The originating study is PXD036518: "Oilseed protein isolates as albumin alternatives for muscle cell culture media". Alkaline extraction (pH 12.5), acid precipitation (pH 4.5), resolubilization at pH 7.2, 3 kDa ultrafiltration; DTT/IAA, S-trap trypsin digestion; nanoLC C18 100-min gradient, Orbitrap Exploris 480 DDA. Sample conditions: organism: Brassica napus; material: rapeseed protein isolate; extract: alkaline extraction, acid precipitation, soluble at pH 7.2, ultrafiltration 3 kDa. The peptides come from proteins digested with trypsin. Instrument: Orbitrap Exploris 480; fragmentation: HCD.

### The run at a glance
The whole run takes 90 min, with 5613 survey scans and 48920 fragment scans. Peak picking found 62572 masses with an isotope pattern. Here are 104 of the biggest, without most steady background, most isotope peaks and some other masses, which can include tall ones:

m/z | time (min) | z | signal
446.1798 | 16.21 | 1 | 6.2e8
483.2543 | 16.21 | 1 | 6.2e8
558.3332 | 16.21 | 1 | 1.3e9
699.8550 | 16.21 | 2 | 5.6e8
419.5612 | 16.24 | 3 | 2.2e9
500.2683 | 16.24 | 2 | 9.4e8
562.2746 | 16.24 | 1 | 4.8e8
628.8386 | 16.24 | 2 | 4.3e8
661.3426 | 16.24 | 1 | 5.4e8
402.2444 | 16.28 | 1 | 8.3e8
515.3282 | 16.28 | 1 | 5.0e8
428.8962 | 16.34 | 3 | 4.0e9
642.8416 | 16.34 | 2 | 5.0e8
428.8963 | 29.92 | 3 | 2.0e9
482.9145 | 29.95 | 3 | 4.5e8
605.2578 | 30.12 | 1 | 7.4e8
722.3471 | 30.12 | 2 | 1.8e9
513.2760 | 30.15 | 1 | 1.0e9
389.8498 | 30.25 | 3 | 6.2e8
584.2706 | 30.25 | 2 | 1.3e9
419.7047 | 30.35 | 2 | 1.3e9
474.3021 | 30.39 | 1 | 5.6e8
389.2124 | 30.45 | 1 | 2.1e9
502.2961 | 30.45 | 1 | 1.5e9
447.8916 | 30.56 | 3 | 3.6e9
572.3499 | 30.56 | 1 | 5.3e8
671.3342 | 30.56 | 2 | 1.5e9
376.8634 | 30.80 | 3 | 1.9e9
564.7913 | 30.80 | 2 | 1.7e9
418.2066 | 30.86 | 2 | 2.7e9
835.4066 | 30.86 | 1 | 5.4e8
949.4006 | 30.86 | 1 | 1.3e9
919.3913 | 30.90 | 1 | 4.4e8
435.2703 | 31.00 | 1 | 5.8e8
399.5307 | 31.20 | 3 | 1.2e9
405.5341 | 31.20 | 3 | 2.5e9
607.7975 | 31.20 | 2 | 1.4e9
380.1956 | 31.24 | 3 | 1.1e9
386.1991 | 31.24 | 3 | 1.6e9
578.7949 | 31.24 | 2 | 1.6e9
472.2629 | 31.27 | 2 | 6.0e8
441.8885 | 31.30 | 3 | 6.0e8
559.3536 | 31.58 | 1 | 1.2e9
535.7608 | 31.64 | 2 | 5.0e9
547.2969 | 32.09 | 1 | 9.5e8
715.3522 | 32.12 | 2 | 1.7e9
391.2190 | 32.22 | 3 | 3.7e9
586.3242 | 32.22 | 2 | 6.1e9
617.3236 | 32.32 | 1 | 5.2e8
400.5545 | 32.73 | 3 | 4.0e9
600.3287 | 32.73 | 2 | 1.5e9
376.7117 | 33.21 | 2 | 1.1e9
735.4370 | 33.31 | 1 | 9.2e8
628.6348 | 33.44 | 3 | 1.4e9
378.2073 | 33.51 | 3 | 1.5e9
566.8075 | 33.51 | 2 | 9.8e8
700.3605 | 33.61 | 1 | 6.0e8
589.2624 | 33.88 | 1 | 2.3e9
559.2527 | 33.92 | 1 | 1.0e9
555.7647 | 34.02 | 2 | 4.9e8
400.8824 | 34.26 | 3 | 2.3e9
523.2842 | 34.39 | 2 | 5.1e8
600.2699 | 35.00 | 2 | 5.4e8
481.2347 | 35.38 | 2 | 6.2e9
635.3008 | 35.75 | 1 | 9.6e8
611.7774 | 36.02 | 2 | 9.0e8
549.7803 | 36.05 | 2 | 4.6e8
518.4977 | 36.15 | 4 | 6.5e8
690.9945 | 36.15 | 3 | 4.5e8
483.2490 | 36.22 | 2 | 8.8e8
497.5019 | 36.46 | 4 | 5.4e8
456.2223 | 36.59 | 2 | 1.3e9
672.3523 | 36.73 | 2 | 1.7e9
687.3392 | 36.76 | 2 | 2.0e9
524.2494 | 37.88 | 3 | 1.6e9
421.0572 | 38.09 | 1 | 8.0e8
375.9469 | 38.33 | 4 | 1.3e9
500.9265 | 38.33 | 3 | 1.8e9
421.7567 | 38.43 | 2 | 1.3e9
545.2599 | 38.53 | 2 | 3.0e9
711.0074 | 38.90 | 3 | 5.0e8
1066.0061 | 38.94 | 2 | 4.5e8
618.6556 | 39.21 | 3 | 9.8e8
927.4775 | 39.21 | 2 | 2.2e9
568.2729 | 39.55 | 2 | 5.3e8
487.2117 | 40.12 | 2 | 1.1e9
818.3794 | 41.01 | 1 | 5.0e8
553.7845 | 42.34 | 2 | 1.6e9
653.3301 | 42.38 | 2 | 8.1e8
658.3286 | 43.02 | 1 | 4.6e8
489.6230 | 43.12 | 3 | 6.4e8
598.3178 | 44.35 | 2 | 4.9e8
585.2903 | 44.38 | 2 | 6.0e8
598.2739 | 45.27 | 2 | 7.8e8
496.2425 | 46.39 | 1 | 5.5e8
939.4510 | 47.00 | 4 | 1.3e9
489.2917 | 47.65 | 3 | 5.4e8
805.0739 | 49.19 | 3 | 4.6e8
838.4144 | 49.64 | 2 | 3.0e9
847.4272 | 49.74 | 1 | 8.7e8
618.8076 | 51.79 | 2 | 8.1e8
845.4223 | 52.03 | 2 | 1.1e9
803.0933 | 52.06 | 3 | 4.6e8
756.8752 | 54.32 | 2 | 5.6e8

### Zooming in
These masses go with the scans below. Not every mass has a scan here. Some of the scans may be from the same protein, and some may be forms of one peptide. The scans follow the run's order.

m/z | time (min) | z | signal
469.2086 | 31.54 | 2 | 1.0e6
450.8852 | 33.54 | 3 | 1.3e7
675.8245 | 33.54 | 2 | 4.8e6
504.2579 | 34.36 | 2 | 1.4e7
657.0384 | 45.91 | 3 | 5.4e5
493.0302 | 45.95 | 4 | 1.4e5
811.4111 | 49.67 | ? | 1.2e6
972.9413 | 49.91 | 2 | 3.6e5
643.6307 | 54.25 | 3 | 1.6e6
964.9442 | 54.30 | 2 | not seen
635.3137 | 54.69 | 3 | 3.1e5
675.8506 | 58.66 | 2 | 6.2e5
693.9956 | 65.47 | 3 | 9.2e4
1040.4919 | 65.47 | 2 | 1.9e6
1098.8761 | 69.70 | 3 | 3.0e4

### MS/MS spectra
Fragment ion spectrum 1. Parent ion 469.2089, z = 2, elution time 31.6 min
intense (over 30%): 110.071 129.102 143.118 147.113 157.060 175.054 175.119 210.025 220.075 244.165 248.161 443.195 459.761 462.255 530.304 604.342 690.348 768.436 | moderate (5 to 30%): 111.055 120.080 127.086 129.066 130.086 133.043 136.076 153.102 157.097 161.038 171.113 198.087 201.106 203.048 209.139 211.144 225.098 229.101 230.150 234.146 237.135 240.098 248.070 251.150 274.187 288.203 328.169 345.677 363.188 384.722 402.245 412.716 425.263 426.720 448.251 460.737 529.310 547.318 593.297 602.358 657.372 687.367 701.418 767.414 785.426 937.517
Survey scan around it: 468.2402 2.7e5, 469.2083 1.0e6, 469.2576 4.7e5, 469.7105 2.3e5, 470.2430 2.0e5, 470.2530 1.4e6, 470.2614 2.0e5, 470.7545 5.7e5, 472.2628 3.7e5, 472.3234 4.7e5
What it could be: {"C[Carbamidomethyl]SPMVDTK": 0.99}
Protein: Myrosinase (Q00326)
Interpreted peaks: 147.113 y1+; 248.161 y2+; 363.188 y3+; 462.255 y4+; 593.297 y5+; 690.348 y6+; 345.677 y6++; 248.070 b2+; 129.102 y1-H2O+; 130.086 y1-NH3+; 230.150 y2-H2O+; 133.043 a1+; 220.075 a2+; 328.169 internal-PMV; 443.195 internal-PMVD

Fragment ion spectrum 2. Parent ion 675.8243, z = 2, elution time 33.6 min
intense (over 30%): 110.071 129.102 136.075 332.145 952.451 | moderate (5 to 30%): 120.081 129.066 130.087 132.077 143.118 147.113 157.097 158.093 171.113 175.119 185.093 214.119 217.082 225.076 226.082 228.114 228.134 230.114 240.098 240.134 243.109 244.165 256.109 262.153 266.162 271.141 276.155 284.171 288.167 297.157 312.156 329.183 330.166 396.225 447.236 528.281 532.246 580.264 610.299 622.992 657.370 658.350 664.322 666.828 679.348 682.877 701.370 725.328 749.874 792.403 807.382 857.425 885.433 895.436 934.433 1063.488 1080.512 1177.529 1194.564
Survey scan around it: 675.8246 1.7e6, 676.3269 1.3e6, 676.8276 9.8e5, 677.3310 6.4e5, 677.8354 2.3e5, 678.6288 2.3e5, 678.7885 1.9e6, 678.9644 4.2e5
What it could be: {"GVNQGGLDYYHK": 0.99}
Protein: Myrosinase (Q00326)
Interpreted peaks: 147.113 y1+; 284.171 y2+; 447.236 y3+; 610.299 y4+; 725.328 y5+; 895.436 y7+; 952.451 y8+; 1080.512 y9+; 1194.564 y10+; 157.097 b2+; 271.141 b3+; 130.087 y1-NH3+; 266.162 y2-H2O+; 934.433 y8-H2O+; 1063.488 y9-NH3+; 532.246 y9-NH3++; 1177.529 y10-NH3+; 129.102 a2+; 666.828 p-H2O++; 143.118 internal-GL-CO; 171.113 internal-GL; 214.119 internal-VN; 228.134 internal-GGL; 243.109 internal-NQ; 110.071 immonium H; 136.075 immonium Y

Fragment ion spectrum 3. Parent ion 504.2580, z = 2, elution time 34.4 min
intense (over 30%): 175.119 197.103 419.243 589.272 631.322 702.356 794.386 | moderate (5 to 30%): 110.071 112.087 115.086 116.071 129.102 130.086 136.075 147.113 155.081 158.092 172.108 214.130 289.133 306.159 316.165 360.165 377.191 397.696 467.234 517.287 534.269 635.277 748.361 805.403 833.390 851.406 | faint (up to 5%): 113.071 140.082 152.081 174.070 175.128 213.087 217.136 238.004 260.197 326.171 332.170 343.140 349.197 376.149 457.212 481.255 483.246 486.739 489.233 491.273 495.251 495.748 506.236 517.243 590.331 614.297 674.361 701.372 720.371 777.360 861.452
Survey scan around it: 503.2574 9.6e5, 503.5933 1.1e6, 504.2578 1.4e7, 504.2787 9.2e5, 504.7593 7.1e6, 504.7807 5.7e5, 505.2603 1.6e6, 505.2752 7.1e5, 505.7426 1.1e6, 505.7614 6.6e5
What it could be: {"GRYPDIMR": 0.99}
Protein: Myrosinase (Q00326)
Interpreted peaks: 175.119 y1+; 306.159 y2+; 419.243 y3+; 534.269 y4+; 631.322 y5+; 316.165 y5++; 794.386 y6+; 397.696 y6++; 214.130 b2+; 377.191 b3+; 589.272 b5+; 702.356 b6+; 833.390 b7+; 158.092 y1-NH3+; 289.133 y2-NH3+; 517.243 y4-NH3+; 614.297 y5-NH3+; 777.360 y6-NH3+; 467.234 y7-NH3++; 197.103 b2-NH3+; 360.165 b3-NH3+; 349.197 a3+; 674.361 a6+; 805.403 a7+; 495.251 p-H2O++; 495.748 p-NH3++; 213.087 internal-PD; 326.171 internal-PDI; 376.149 internal-YPD; 457.212 internal-PDIM; 489.233 internal-YPDI; 112.087 immonium R-NH3; 136.075 immonium Y

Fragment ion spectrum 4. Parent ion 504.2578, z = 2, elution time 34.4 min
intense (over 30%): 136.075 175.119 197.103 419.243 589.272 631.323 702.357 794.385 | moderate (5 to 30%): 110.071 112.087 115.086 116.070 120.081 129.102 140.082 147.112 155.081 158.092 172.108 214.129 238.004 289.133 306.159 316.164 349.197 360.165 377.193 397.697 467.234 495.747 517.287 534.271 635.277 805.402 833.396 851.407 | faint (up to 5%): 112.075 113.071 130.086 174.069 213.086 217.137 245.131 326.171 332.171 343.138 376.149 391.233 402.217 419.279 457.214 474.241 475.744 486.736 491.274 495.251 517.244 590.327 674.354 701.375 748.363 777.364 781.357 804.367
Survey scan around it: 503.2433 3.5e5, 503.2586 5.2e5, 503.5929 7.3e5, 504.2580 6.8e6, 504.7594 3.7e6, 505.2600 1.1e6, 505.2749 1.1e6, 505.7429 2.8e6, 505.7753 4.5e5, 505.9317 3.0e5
Same precursor as scan 3 and at about the same time. Shared peaks include scan 3's y1+, y2+, y3+, y4+, y5+, y5++, y6+ and y6++.
What it could be: {"GRYPDIMR": 0.99}
Protein: Myrosinase (Q00326)
Interpreted peaks: 175.119 y1+; 306.159 y2+; 419.243 y3+; 534.271 y4+; 631.323 y5+; 316.164 y5++; 794.385 y6+; 397.697 y6++; 475.744 y7++; 214.129 b2+; 377.193 b3+; 474.241 b4+; 589.272 b5+; 702.357 b6+; 833.396 b7+; 158.092 y1-NH3+; 289.133 y2-NH3+; 402.217 y3-NH3+; 517.244 y4-NH3+; 777.364 y6-NH3+; 467.234 y7-NH3++; 197.103 b2-NH3+; 360.165 b3-NH3+; 349.197 a3+; 805.402 a7+; 495.251 p-H2O++; 495.747 p-NH3++; 213.086 internal-PD; 217.137 internal-IM-CO; 245.131 internal-IM; 326.171 internal-PDI; 376.149 internal-YPD; 457.214 internal-PDIM; 112.087 immonium R-NH3; 136.075 immonium Y

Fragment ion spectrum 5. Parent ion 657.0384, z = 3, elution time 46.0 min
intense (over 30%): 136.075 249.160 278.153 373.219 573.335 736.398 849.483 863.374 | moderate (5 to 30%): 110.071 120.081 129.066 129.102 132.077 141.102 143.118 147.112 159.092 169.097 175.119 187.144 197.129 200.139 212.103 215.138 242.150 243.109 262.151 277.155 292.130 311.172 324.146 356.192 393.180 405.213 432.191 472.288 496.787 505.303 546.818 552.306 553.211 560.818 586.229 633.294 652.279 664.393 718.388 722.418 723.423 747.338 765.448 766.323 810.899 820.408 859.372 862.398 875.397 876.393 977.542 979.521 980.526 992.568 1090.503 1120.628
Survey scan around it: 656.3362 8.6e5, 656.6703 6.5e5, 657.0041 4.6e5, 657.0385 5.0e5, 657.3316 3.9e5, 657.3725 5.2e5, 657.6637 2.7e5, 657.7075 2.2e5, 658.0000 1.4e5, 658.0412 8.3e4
What it could be: {"VKHWITINQLYTVPTR": 0.99}
Protein: Myrosinase (Q00326)
Interpreted peaks: 175.119 y1+; 373.219 y3+; 472.288 y4+; 573.335 y5+; 736.398 y6+; 849.483 y7+; 977.542 y8+; 664.393 b5+; 765.448 b6+; 992.568 b8+; 496.787 b8++; 1120.628 b9+; 560.818 b9++; 356.192 y3-NH3+; 718.388 y6-H2O+; 552.306 b9-NH3++; 187.144 internal-IT-CO; 197.129 internal-VP; 215.138 internal-IT; 242.150 internal-QL; 243.109 internal-NQ; 249.160 internal-LY-CO; 277.155 internal-LY; 324.146 internal-HW; 405.213 internal-QLY; 110.071 immonium H; 136.075 immonium Y; 159.092 immonium W

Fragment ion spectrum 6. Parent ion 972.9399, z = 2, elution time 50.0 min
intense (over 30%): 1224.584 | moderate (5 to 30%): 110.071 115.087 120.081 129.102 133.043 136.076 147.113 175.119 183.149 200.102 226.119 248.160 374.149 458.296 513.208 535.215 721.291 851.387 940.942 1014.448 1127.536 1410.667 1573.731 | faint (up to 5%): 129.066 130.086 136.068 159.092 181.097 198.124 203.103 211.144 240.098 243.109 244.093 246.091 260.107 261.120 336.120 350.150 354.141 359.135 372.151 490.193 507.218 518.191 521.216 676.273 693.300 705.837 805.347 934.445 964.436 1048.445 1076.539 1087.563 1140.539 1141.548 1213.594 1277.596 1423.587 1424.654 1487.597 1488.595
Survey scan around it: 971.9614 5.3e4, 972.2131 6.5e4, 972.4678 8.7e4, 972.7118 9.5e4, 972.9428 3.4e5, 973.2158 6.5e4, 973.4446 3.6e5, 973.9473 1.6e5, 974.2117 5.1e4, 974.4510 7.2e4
What it could be: {"MNQFFHGWYM[Oxidation]EPLTK": 0.98}
Protein: Myrosinase (Q00326)
Interpreted peaks: 147.113 y1+; 248.160 y2+; 458.296 y4+; 1140.539 y9+; 1277.596 y10+; 1424.654 y11+; 246.091 b2+; 374.149 b3+; 521.216 b4+; 805.347 b6+; 1048.445 b8+; 1487.597 b11+; 129.102 y1-H2O+; 130.086 y1-NH3+; 1076.539 y9-CH4SO+; 1213.594 y10-CH4SO+; 1423.587 b11-CH4SO+; 940.942 p-CH4SO++; 964.436 p-NH3++; 110.071 immonium H; 120.081 immonium F; 136.076 immonium Y; 159.092 immonium W; 1141.548 y9+ isotope; 1488.595 b11+ isotope
Likely also present: GDAQYWPIYGSSNTTER (2+, m/z 972.94): 175.119 y1+; 244.093 b3+; 372.151 b4+; 535.215 b5+; 721.291 b6+; 851.387 y8+; 1014.448 y9+; 1127.536 y10+; 1224.584 y11+; 1410.667 y12+; 1573.731 y13+

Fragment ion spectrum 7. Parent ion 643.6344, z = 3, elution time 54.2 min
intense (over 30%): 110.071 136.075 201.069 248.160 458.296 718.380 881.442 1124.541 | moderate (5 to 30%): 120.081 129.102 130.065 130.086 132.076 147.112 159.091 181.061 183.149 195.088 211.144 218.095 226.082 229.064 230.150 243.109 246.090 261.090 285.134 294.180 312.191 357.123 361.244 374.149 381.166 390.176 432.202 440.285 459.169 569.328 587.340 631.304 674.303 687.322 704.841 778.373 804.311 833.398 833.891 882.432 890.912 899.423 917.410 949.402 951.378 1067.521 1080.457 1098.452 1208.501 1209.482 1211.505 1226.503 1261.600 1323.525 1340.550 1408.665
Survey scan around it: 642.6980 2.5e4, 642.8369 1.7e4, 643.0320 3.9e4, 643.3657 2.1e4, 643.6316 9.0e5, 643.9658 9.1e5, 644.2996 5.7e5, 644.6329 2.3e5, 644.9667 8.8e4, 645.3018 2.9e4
Against scan 6, the neutral mass is about 15.98 Da lighter. The peaks in common include that scan's b2+, b3+, y1+, y2+ and y4+. Shifted by that mass: that scan's y9+ to 1124.541, y10+ to 1261.600, y11+ to 1408.665.
What it could be: {"MNQFFHGWYMEPLTK": 0.99}
Protein: Myrosinase (Q00326)
Interpreted peaks: 147.112 y1+; 248.160 y2+; 361.244 y3+; 458.296 y4+; 587.340 y5+; 718.380 y6+; 881.442 y7+; 1067.521 y8+; 1124.541 y9+; 1261.600 y10+; 631.304 y10++; 1408.665 y11+; 704.841 y11++; 778.373 y12++; 899.423 y14++; 246.090 b2+; 374.149 b3+; 1211.505 b9+; 129.102 y1-H2O+; 130.086 y1-NH3+; 230.150 y2-H2O+; 440.285 y4-H2O+; 569.328 y5-H2O+; 833.398 y13-H2O++; 833.891 y13-NH3++; 890.912 y14-NH3++; 229.064 b2-NH3+; 357.123 b3-NH3+; 218.095 a2+; 183.149 internal-PL-CO; 195.088 internal-HG; 211.144 internal-PL; 243.109 internal-NQ; 261.090 internal-ME; 285.134 internal-FH; 294.180 internal-PLT-H2O; 312.191 internal-PLT; 381.166 internal-HGW; 390.176 internal-NQF; 432.202 internal-FFH; 110.071 immonium H; 120.081 immonium F; 136.075 immonium Y; 159.091 immonium W

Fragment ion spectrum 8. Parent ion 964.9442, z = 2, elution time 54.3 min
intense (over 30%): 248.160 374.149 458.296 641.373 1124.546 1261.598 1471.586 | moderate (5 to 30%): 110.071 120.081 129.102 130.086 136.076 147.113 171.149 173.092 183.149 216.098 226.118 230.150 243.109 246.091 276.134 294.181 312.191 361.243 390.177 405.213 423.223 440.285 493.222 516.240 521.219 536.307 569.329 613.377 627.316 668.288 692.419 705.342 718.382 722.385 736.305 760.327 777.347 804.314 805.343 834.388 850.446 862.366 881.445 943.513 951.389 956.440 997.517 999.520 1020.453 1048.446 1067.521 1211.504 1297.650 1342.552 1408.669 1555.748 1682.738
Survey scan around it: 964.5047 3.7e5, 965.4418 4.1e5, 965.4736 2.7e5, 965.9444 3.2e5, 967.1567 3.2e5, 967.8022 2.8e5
Same neutral mass as scan 7, in a different charge state and at about the same time. The peaks in common include scan 7's y3+, y4+, y6+, y7+, y8+, y9+, y10+ and y11+.
What it could be: {"MNQFFHGWYMEPLTK": 0.99}
Protein: Myrosinase (Q00326)
Interpreted peaks: 147.113 y1+; 248.160 y2+; 361.243 y3+; 458.296 y4+; 718.382 y6+; 881.445 y7+; 1067.521 y8+; 1124.546 y9+; 1261.598 y10+; 1408.669 y11+; 1555.748 y12+; 246.091 b2+; 374.149 b3+; 521.219 b4+; 668.288 b5+; 805.343 b6+; 862.366 b7+; 1048.446 b8+; 1211.504 b9+; 1342.552 b10+; 1471.586 b11+; 736.305 b11++; 129.102 y1-H2O+; 130.086 y1-NH3+; 230.150 y2-H2O+; 440.285 y4-H2O+; 569.329 y5-H2O+; 493.222 a4+; 777.347 a6+; 1020.453 a8+; 956.440 p-NH3++; 243.109 internal-NQ; 276.134 internal-QF; 294.181 internal-PLT-H2O; 312.191 internal-PLT; 390.177 internal-NQF; 110.071 immonium H; 120.081 immonium F; 136.076 immonium Y

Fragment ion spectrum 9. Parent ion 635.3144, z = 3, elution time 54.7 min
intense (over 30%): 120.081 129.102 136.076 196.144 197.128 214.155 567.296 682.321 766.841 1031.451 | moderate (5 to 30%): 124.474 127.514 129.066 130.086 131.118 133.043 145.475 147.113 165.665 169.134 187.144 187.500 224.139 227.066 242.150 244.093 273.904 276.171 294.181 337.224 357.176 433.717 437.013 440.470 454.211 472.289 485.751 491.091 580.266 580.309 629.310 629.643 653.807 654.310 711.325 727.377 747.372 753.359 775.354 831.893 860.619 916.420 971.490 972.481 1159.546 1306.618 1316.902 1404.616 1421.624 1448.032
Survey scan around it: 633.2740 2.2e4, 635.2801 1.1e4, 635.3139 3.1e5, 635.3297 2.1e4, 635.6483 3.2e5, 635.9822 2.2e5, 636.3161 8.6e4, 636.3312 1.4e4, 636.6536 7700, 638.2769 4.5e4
What it could be: {"QIIQDFKDYADLC[Carbamidomethyl]FK": 0.99}
Protein: Myrosinase (Q00326)
Interpreted peaks: 147.113 y1+; 294.181 y2+; 454.211 y3+; 567.296 y4+; 682.321 y5+; 753.359 y6+; 916.420 y7+; 1031.451 y8+; 1159.546 y9+; 1306.618 y10+; 653.807 y10++; 1421.624 y11+; 711.325 y11++; 775.354 y12++; 831.893 y13++; 242.150 b2+; 129.102 y1-H2O+; 130.086 y1-NH3+; 276.171 y2-H2O+; 1404.616 y11-NH3+; 766.841 y12-NH3++; 224.139 b2-H2O+; 337.224 b3-H2O+; 580.309 b5-H2O+; 727.377 b6-H2O+; 971.490 b8-NH3+; 485.751 b8-H2O++; 214.155 a2+; 629.310 p-H2O+++; 629.643 p-NH3+++; 244.093 internal-QD; 357.176 internal-IQD; 120.081 immonium F; 133.043 immonium C(cam); 136.076 immonium Y; 654.310 y10++ isotope

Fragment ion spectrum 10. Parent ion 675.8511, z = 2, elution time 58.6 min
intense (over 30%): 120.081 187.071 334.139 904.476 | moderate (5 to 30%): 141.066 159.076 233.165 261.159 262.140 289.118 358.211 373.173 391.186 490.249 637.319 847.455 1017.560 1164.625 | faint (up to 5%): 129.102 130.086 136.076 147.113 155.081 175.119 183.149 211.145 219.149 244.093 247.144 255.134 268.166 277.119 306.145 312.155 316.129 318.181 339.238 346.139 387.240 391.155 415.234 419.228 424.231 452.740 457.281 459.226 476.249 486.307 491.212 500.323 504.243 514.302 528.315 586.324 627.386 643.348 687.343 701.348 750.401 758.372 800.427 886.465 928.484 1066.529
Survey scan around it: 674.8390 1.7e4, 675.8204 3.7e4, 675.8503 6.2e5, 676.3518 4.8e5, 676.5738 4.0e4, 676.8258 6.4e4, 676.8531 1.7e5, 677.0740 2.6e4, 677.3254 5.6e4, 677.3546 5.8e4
What it could be: {"GEFLGPLFVEDK": 0.99}
Protein: Myrosinase (Q00326)
Interpreted peaks: 147.113 y1+; 262.140 y2+; 391.186 y3+; 490.249 y4+; 637.319 y5+; 750.401 y6+; 847.455 y7+; 424.231 y7++; 904.476 y8+; 452.740 y8++; 1017.560 y9+; 1164.625 y10+; 187.071 b2+; 334.139 b3+; 504.243 b5+; 129.102 y1-H2O+; 130.086 y1-NH3+; 373.173 y3-H2O+; 886.465 y8-H2O+; 316.129 b3-H2O+; 159.076 a2+; 306.145 a3+; 476.249 a5+; 155.081 internal-GP; 183.149 internal-PL-CO; 211.145 internal-PL; 219.149 internal-FV-CO; 233.165 internal-FL-CO; 247.144 internal-FV; 261.159 internal-FL; 268.166 internal-LGP; 277.119 internal-EF; 318.181 internal-FLG; 358.211 internal-PLF; 415.234 internal-FLGP; 457.281 internal-PLFV; 491.212 internal-FVED; 586.324 internal-PLFVE; 701.348 internal-PLFVED; 120.081 immonium F

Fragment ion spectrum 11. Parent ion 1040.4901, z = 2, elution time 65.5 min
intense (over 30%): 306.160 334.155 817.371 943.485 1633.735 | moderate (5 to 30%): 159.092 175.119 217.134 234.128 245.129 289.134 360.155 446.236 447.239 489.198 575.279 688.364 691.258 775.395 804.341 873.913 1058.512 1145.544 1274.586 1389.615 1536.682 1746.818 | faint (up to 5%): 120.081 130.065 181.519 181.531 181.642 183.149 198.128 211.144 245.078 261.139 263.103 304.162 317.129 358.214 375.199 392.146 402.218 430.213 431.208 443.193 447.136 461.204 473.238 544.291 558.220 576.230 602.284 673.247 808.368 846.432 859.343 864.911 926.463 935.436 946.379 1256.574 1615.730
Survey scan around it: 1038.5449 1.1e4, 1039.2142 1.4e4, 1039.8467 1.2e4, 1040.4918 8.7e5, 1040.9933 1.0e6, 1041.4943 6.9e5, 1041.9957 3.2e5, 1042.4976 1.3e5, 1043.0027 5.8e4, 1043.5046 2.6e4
What it could be: {"WFLPFDESDPASIEAAER": 0.99}
Protein: Myrosinase (Q00326)
Interpreted peaks: 175.119 y1+; 304.162 y2+; 375.199 y3+; 446.236 y4+; 575.279 y5+; 688.364 y6+; 775.395 y7+; 846.432 y8+; 943.485 y9+; 1058.512 y10+; 1145.544 y11+; 1274.586 y12+; 1389.615 y13+; 1536.682 y14+; 1633.735 y15+; 817.371 y15++; 1746.818 y16+; 873.913 y16++; 334.155 b2+; 447.239 b3+; 544.291 b4+; 935.436 b7+; 926.463 y9-NH3+; 1256.574 y12-H2O+; 1615.730 y15-H2O+; 808.368 y15-H2O++; 864.911 y16-H2O++; 306.160 a2+; 183.149 internal-LP-CO; 211.144 internal-LP; 217.134 internal-PF-CO; 245.078 internal-DE; 245.129 internal-PF; 263.103 internal-FD; 358.214 internal-FLP; 360.155 internal-PFD; 392.146 internal-FDE; 447.136 internal-DESD; 473.238 internal-LPFD; 489.198 internal-PFDE; 576.230 internal-PFDES; 691.258 internal-PFDESD; 120.081 immonium F; 159.092 immonium W

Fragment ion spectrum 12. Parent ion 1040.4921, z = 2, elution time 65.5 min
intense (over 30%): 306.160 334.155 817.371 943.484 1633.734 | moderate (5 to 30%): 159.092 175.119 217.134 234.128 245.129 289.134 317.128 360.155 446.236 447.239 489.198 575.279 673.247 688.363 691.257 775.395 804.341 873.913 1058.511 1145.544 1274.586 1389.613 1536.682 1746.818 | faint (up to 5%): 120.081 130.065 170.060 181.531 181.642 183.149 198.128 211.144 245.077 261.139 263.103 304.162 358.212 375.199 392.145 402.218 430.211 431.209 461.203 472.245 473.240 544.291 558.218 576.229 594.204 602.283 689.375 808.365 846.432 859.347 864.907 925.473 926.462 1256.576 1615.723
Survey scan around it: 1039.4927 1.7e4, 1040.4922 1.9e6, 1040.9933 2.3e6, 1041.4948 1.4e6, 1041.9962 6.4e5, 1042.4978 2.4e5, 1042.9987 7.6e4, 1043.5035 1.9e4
The same precursor as scan 11 and at about the same time. The peaks in common include that scan's y11+, y12+, y13+, y14+, y15+, y15++, y16+ and y16++.
What it could be: {"WFLPFDESDPASIEAAER": 0.99}
Protein: Myrosinase (Q00326)
Interpreted peaks: 175.119 y1+; 304.162 y2+; 375.199 y3+; 446.236 y4+; 575.279 y5+; 688.363 y6+; 775.395 y7+; 846.432 y8+; 943.484 y9+; 472.245 y9++; 1058.511 y10+; 1145.544 y11+; 1274.586 y12+; 1389.613 y13+; 1536.682 y14+; 1633.734 y15+; 817.371 y15++; 1746.818 y16+; 873.913 y16++; 334.155 b2+; 447.239 b3+; 544.291 b4+; 925.473 y9-H2O+; 926.462 y9-NH3+; 1256.576 y12-H2O+; 1615.723 y15-H2O+; 808.365 y15-H2O++; 864.907 y16-H2O++; 306.160 a2+; 183.149 internal-LP-CO; 211.144 internal-LP; 217.134 internal-PF-CO; 245.077 internal-DE; 245.129 internal-PF; 263.103 internal-FD; 358.212 internal-FLP; 360.155 internal-PFD; 392.145 internal-FDE; 473.240 internal-LPFD; 489.198 internal-PFDE; 576.229 internal-PFDES; 691.257 internal-PFDESD; 120.081 immonium F; 159.092 immonium W

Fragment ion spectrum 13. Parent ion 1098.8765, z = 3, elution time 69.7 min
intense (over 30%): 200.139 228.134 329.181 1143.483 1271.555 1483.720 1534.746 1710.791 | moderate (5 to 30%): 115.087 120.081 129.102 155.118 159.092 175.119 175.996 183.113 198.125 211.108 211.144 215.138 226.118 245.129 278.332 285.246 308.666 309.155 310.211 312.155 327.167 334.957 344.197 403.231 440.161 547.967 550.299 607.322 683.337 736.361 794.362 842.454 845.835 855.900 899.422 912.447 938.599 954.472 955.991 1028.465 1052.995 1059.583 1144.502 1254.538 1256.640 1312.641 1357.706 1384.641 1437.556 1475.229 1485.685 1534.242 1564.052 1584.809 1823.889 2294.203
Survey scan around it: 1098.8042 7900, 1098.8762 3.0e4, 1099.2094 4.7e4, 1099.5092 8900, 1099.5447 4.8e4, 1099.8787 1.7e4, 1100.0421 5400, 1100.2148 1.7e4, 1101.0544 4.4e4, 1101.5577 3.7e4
What it could be: {"NITPFVTLFHWDLPQTLQDEYEGFLDR": 0.99}
Protein: Myrosinase (Q00326)
Interpreted peaks: 175.119 y1+; 403.231 y3+; 550.299 y4+; 607.322 y5+; 736.361 y6+; 899.422 y7+; 1028.465 y8+; 1143.483 y9+; 1271.555 y10+; 1384.641 y11+; 1485.685 y12+; 1710.791 y14+; 855.900 y14++; 1823.889 y15+; 912.447 y15++; 1483.720 y24++; 1534.242 y25++; 228.134 b2+; 329.181 b3+; 1584.809 b13+; 955.991 b16++; 1254.538 y10-NH3+; 211.108 b2-NH3+; 312.155 b3-NH3+; 200.139 a2+; 198.125 internal-PQ-CO; 211.144 internal-LP; 215.138 internal-IT; 226.118 internal-PQ; 245.129 internal-PF; 309.155 internal-PQT-H2O; 327.167 internal-PQT; 344.197 internal-PFV; 683.337 internal-PQTLQD; 120.081 immonium F; 159.092 immonium W; 1534.746 y25++ isotope

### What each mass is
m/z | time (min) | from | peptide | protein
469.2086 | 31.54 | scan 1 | C[Carbamidomethyl]SPMVDTK | Myrosinase (Q00326)
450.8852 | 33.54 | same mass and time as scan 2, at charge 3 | GVNQGGLDYYHK | Myrosinase (Q00326)
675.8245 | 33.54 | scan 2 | GVNQGGLDYYHK | Myrosinase (Q00326)
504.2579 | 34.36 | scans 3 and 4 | GRYPDIMR | Myrosinase (Q00326)
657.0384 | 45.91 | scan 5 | VKHWITINQLYTVPTR | Myrosinase (Q00326)
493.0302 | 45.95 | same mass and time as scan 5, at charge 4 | VKHWITINQLYTVPTR | Myrosinase (Q00326)
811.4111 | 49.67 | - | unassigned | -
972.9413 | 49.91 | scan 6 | MNQFFHGWYM[Oxidation]EPLTK | Myrosinase (Q00326)
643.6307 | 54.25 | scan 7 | MNQFFHGWYMEPLTK | Myrosinase (Q00326)
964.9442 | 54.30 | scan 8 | MNQFFHGWYMEPLTK | Myrosinase (Q00326)
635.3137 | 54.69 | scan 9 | QIIQDFKDYADLC[Carbamidomethyl]FK | Myrosinase (Q00326)
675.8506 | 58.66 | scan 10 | GEFLGPLFVEDK | Myrosinase (Q00326)
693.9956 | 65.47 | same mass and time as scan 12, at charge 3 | WFLPFDESDPASIEAAER | Myrosinase (Q00326)
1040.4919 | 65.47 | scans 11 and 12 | WFLPFDESDPASIEAAER | Myrosinase (Q00326)
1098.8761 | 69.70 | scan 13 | NITPFVTLFHWDLPQTLQDEYEGFLDR | Myrosinase (Q00326)

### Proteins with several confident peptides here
- Scans 1, 2, 3, 4, 5, 6, 7, 8, 9, 10, 11, 12 and 13: 9 peptides of Myrosinase (Q00326). These scans cover residues 132-143, 152-193, 199-214, 226-233, 282-322 and 386-397 of its 548 residues.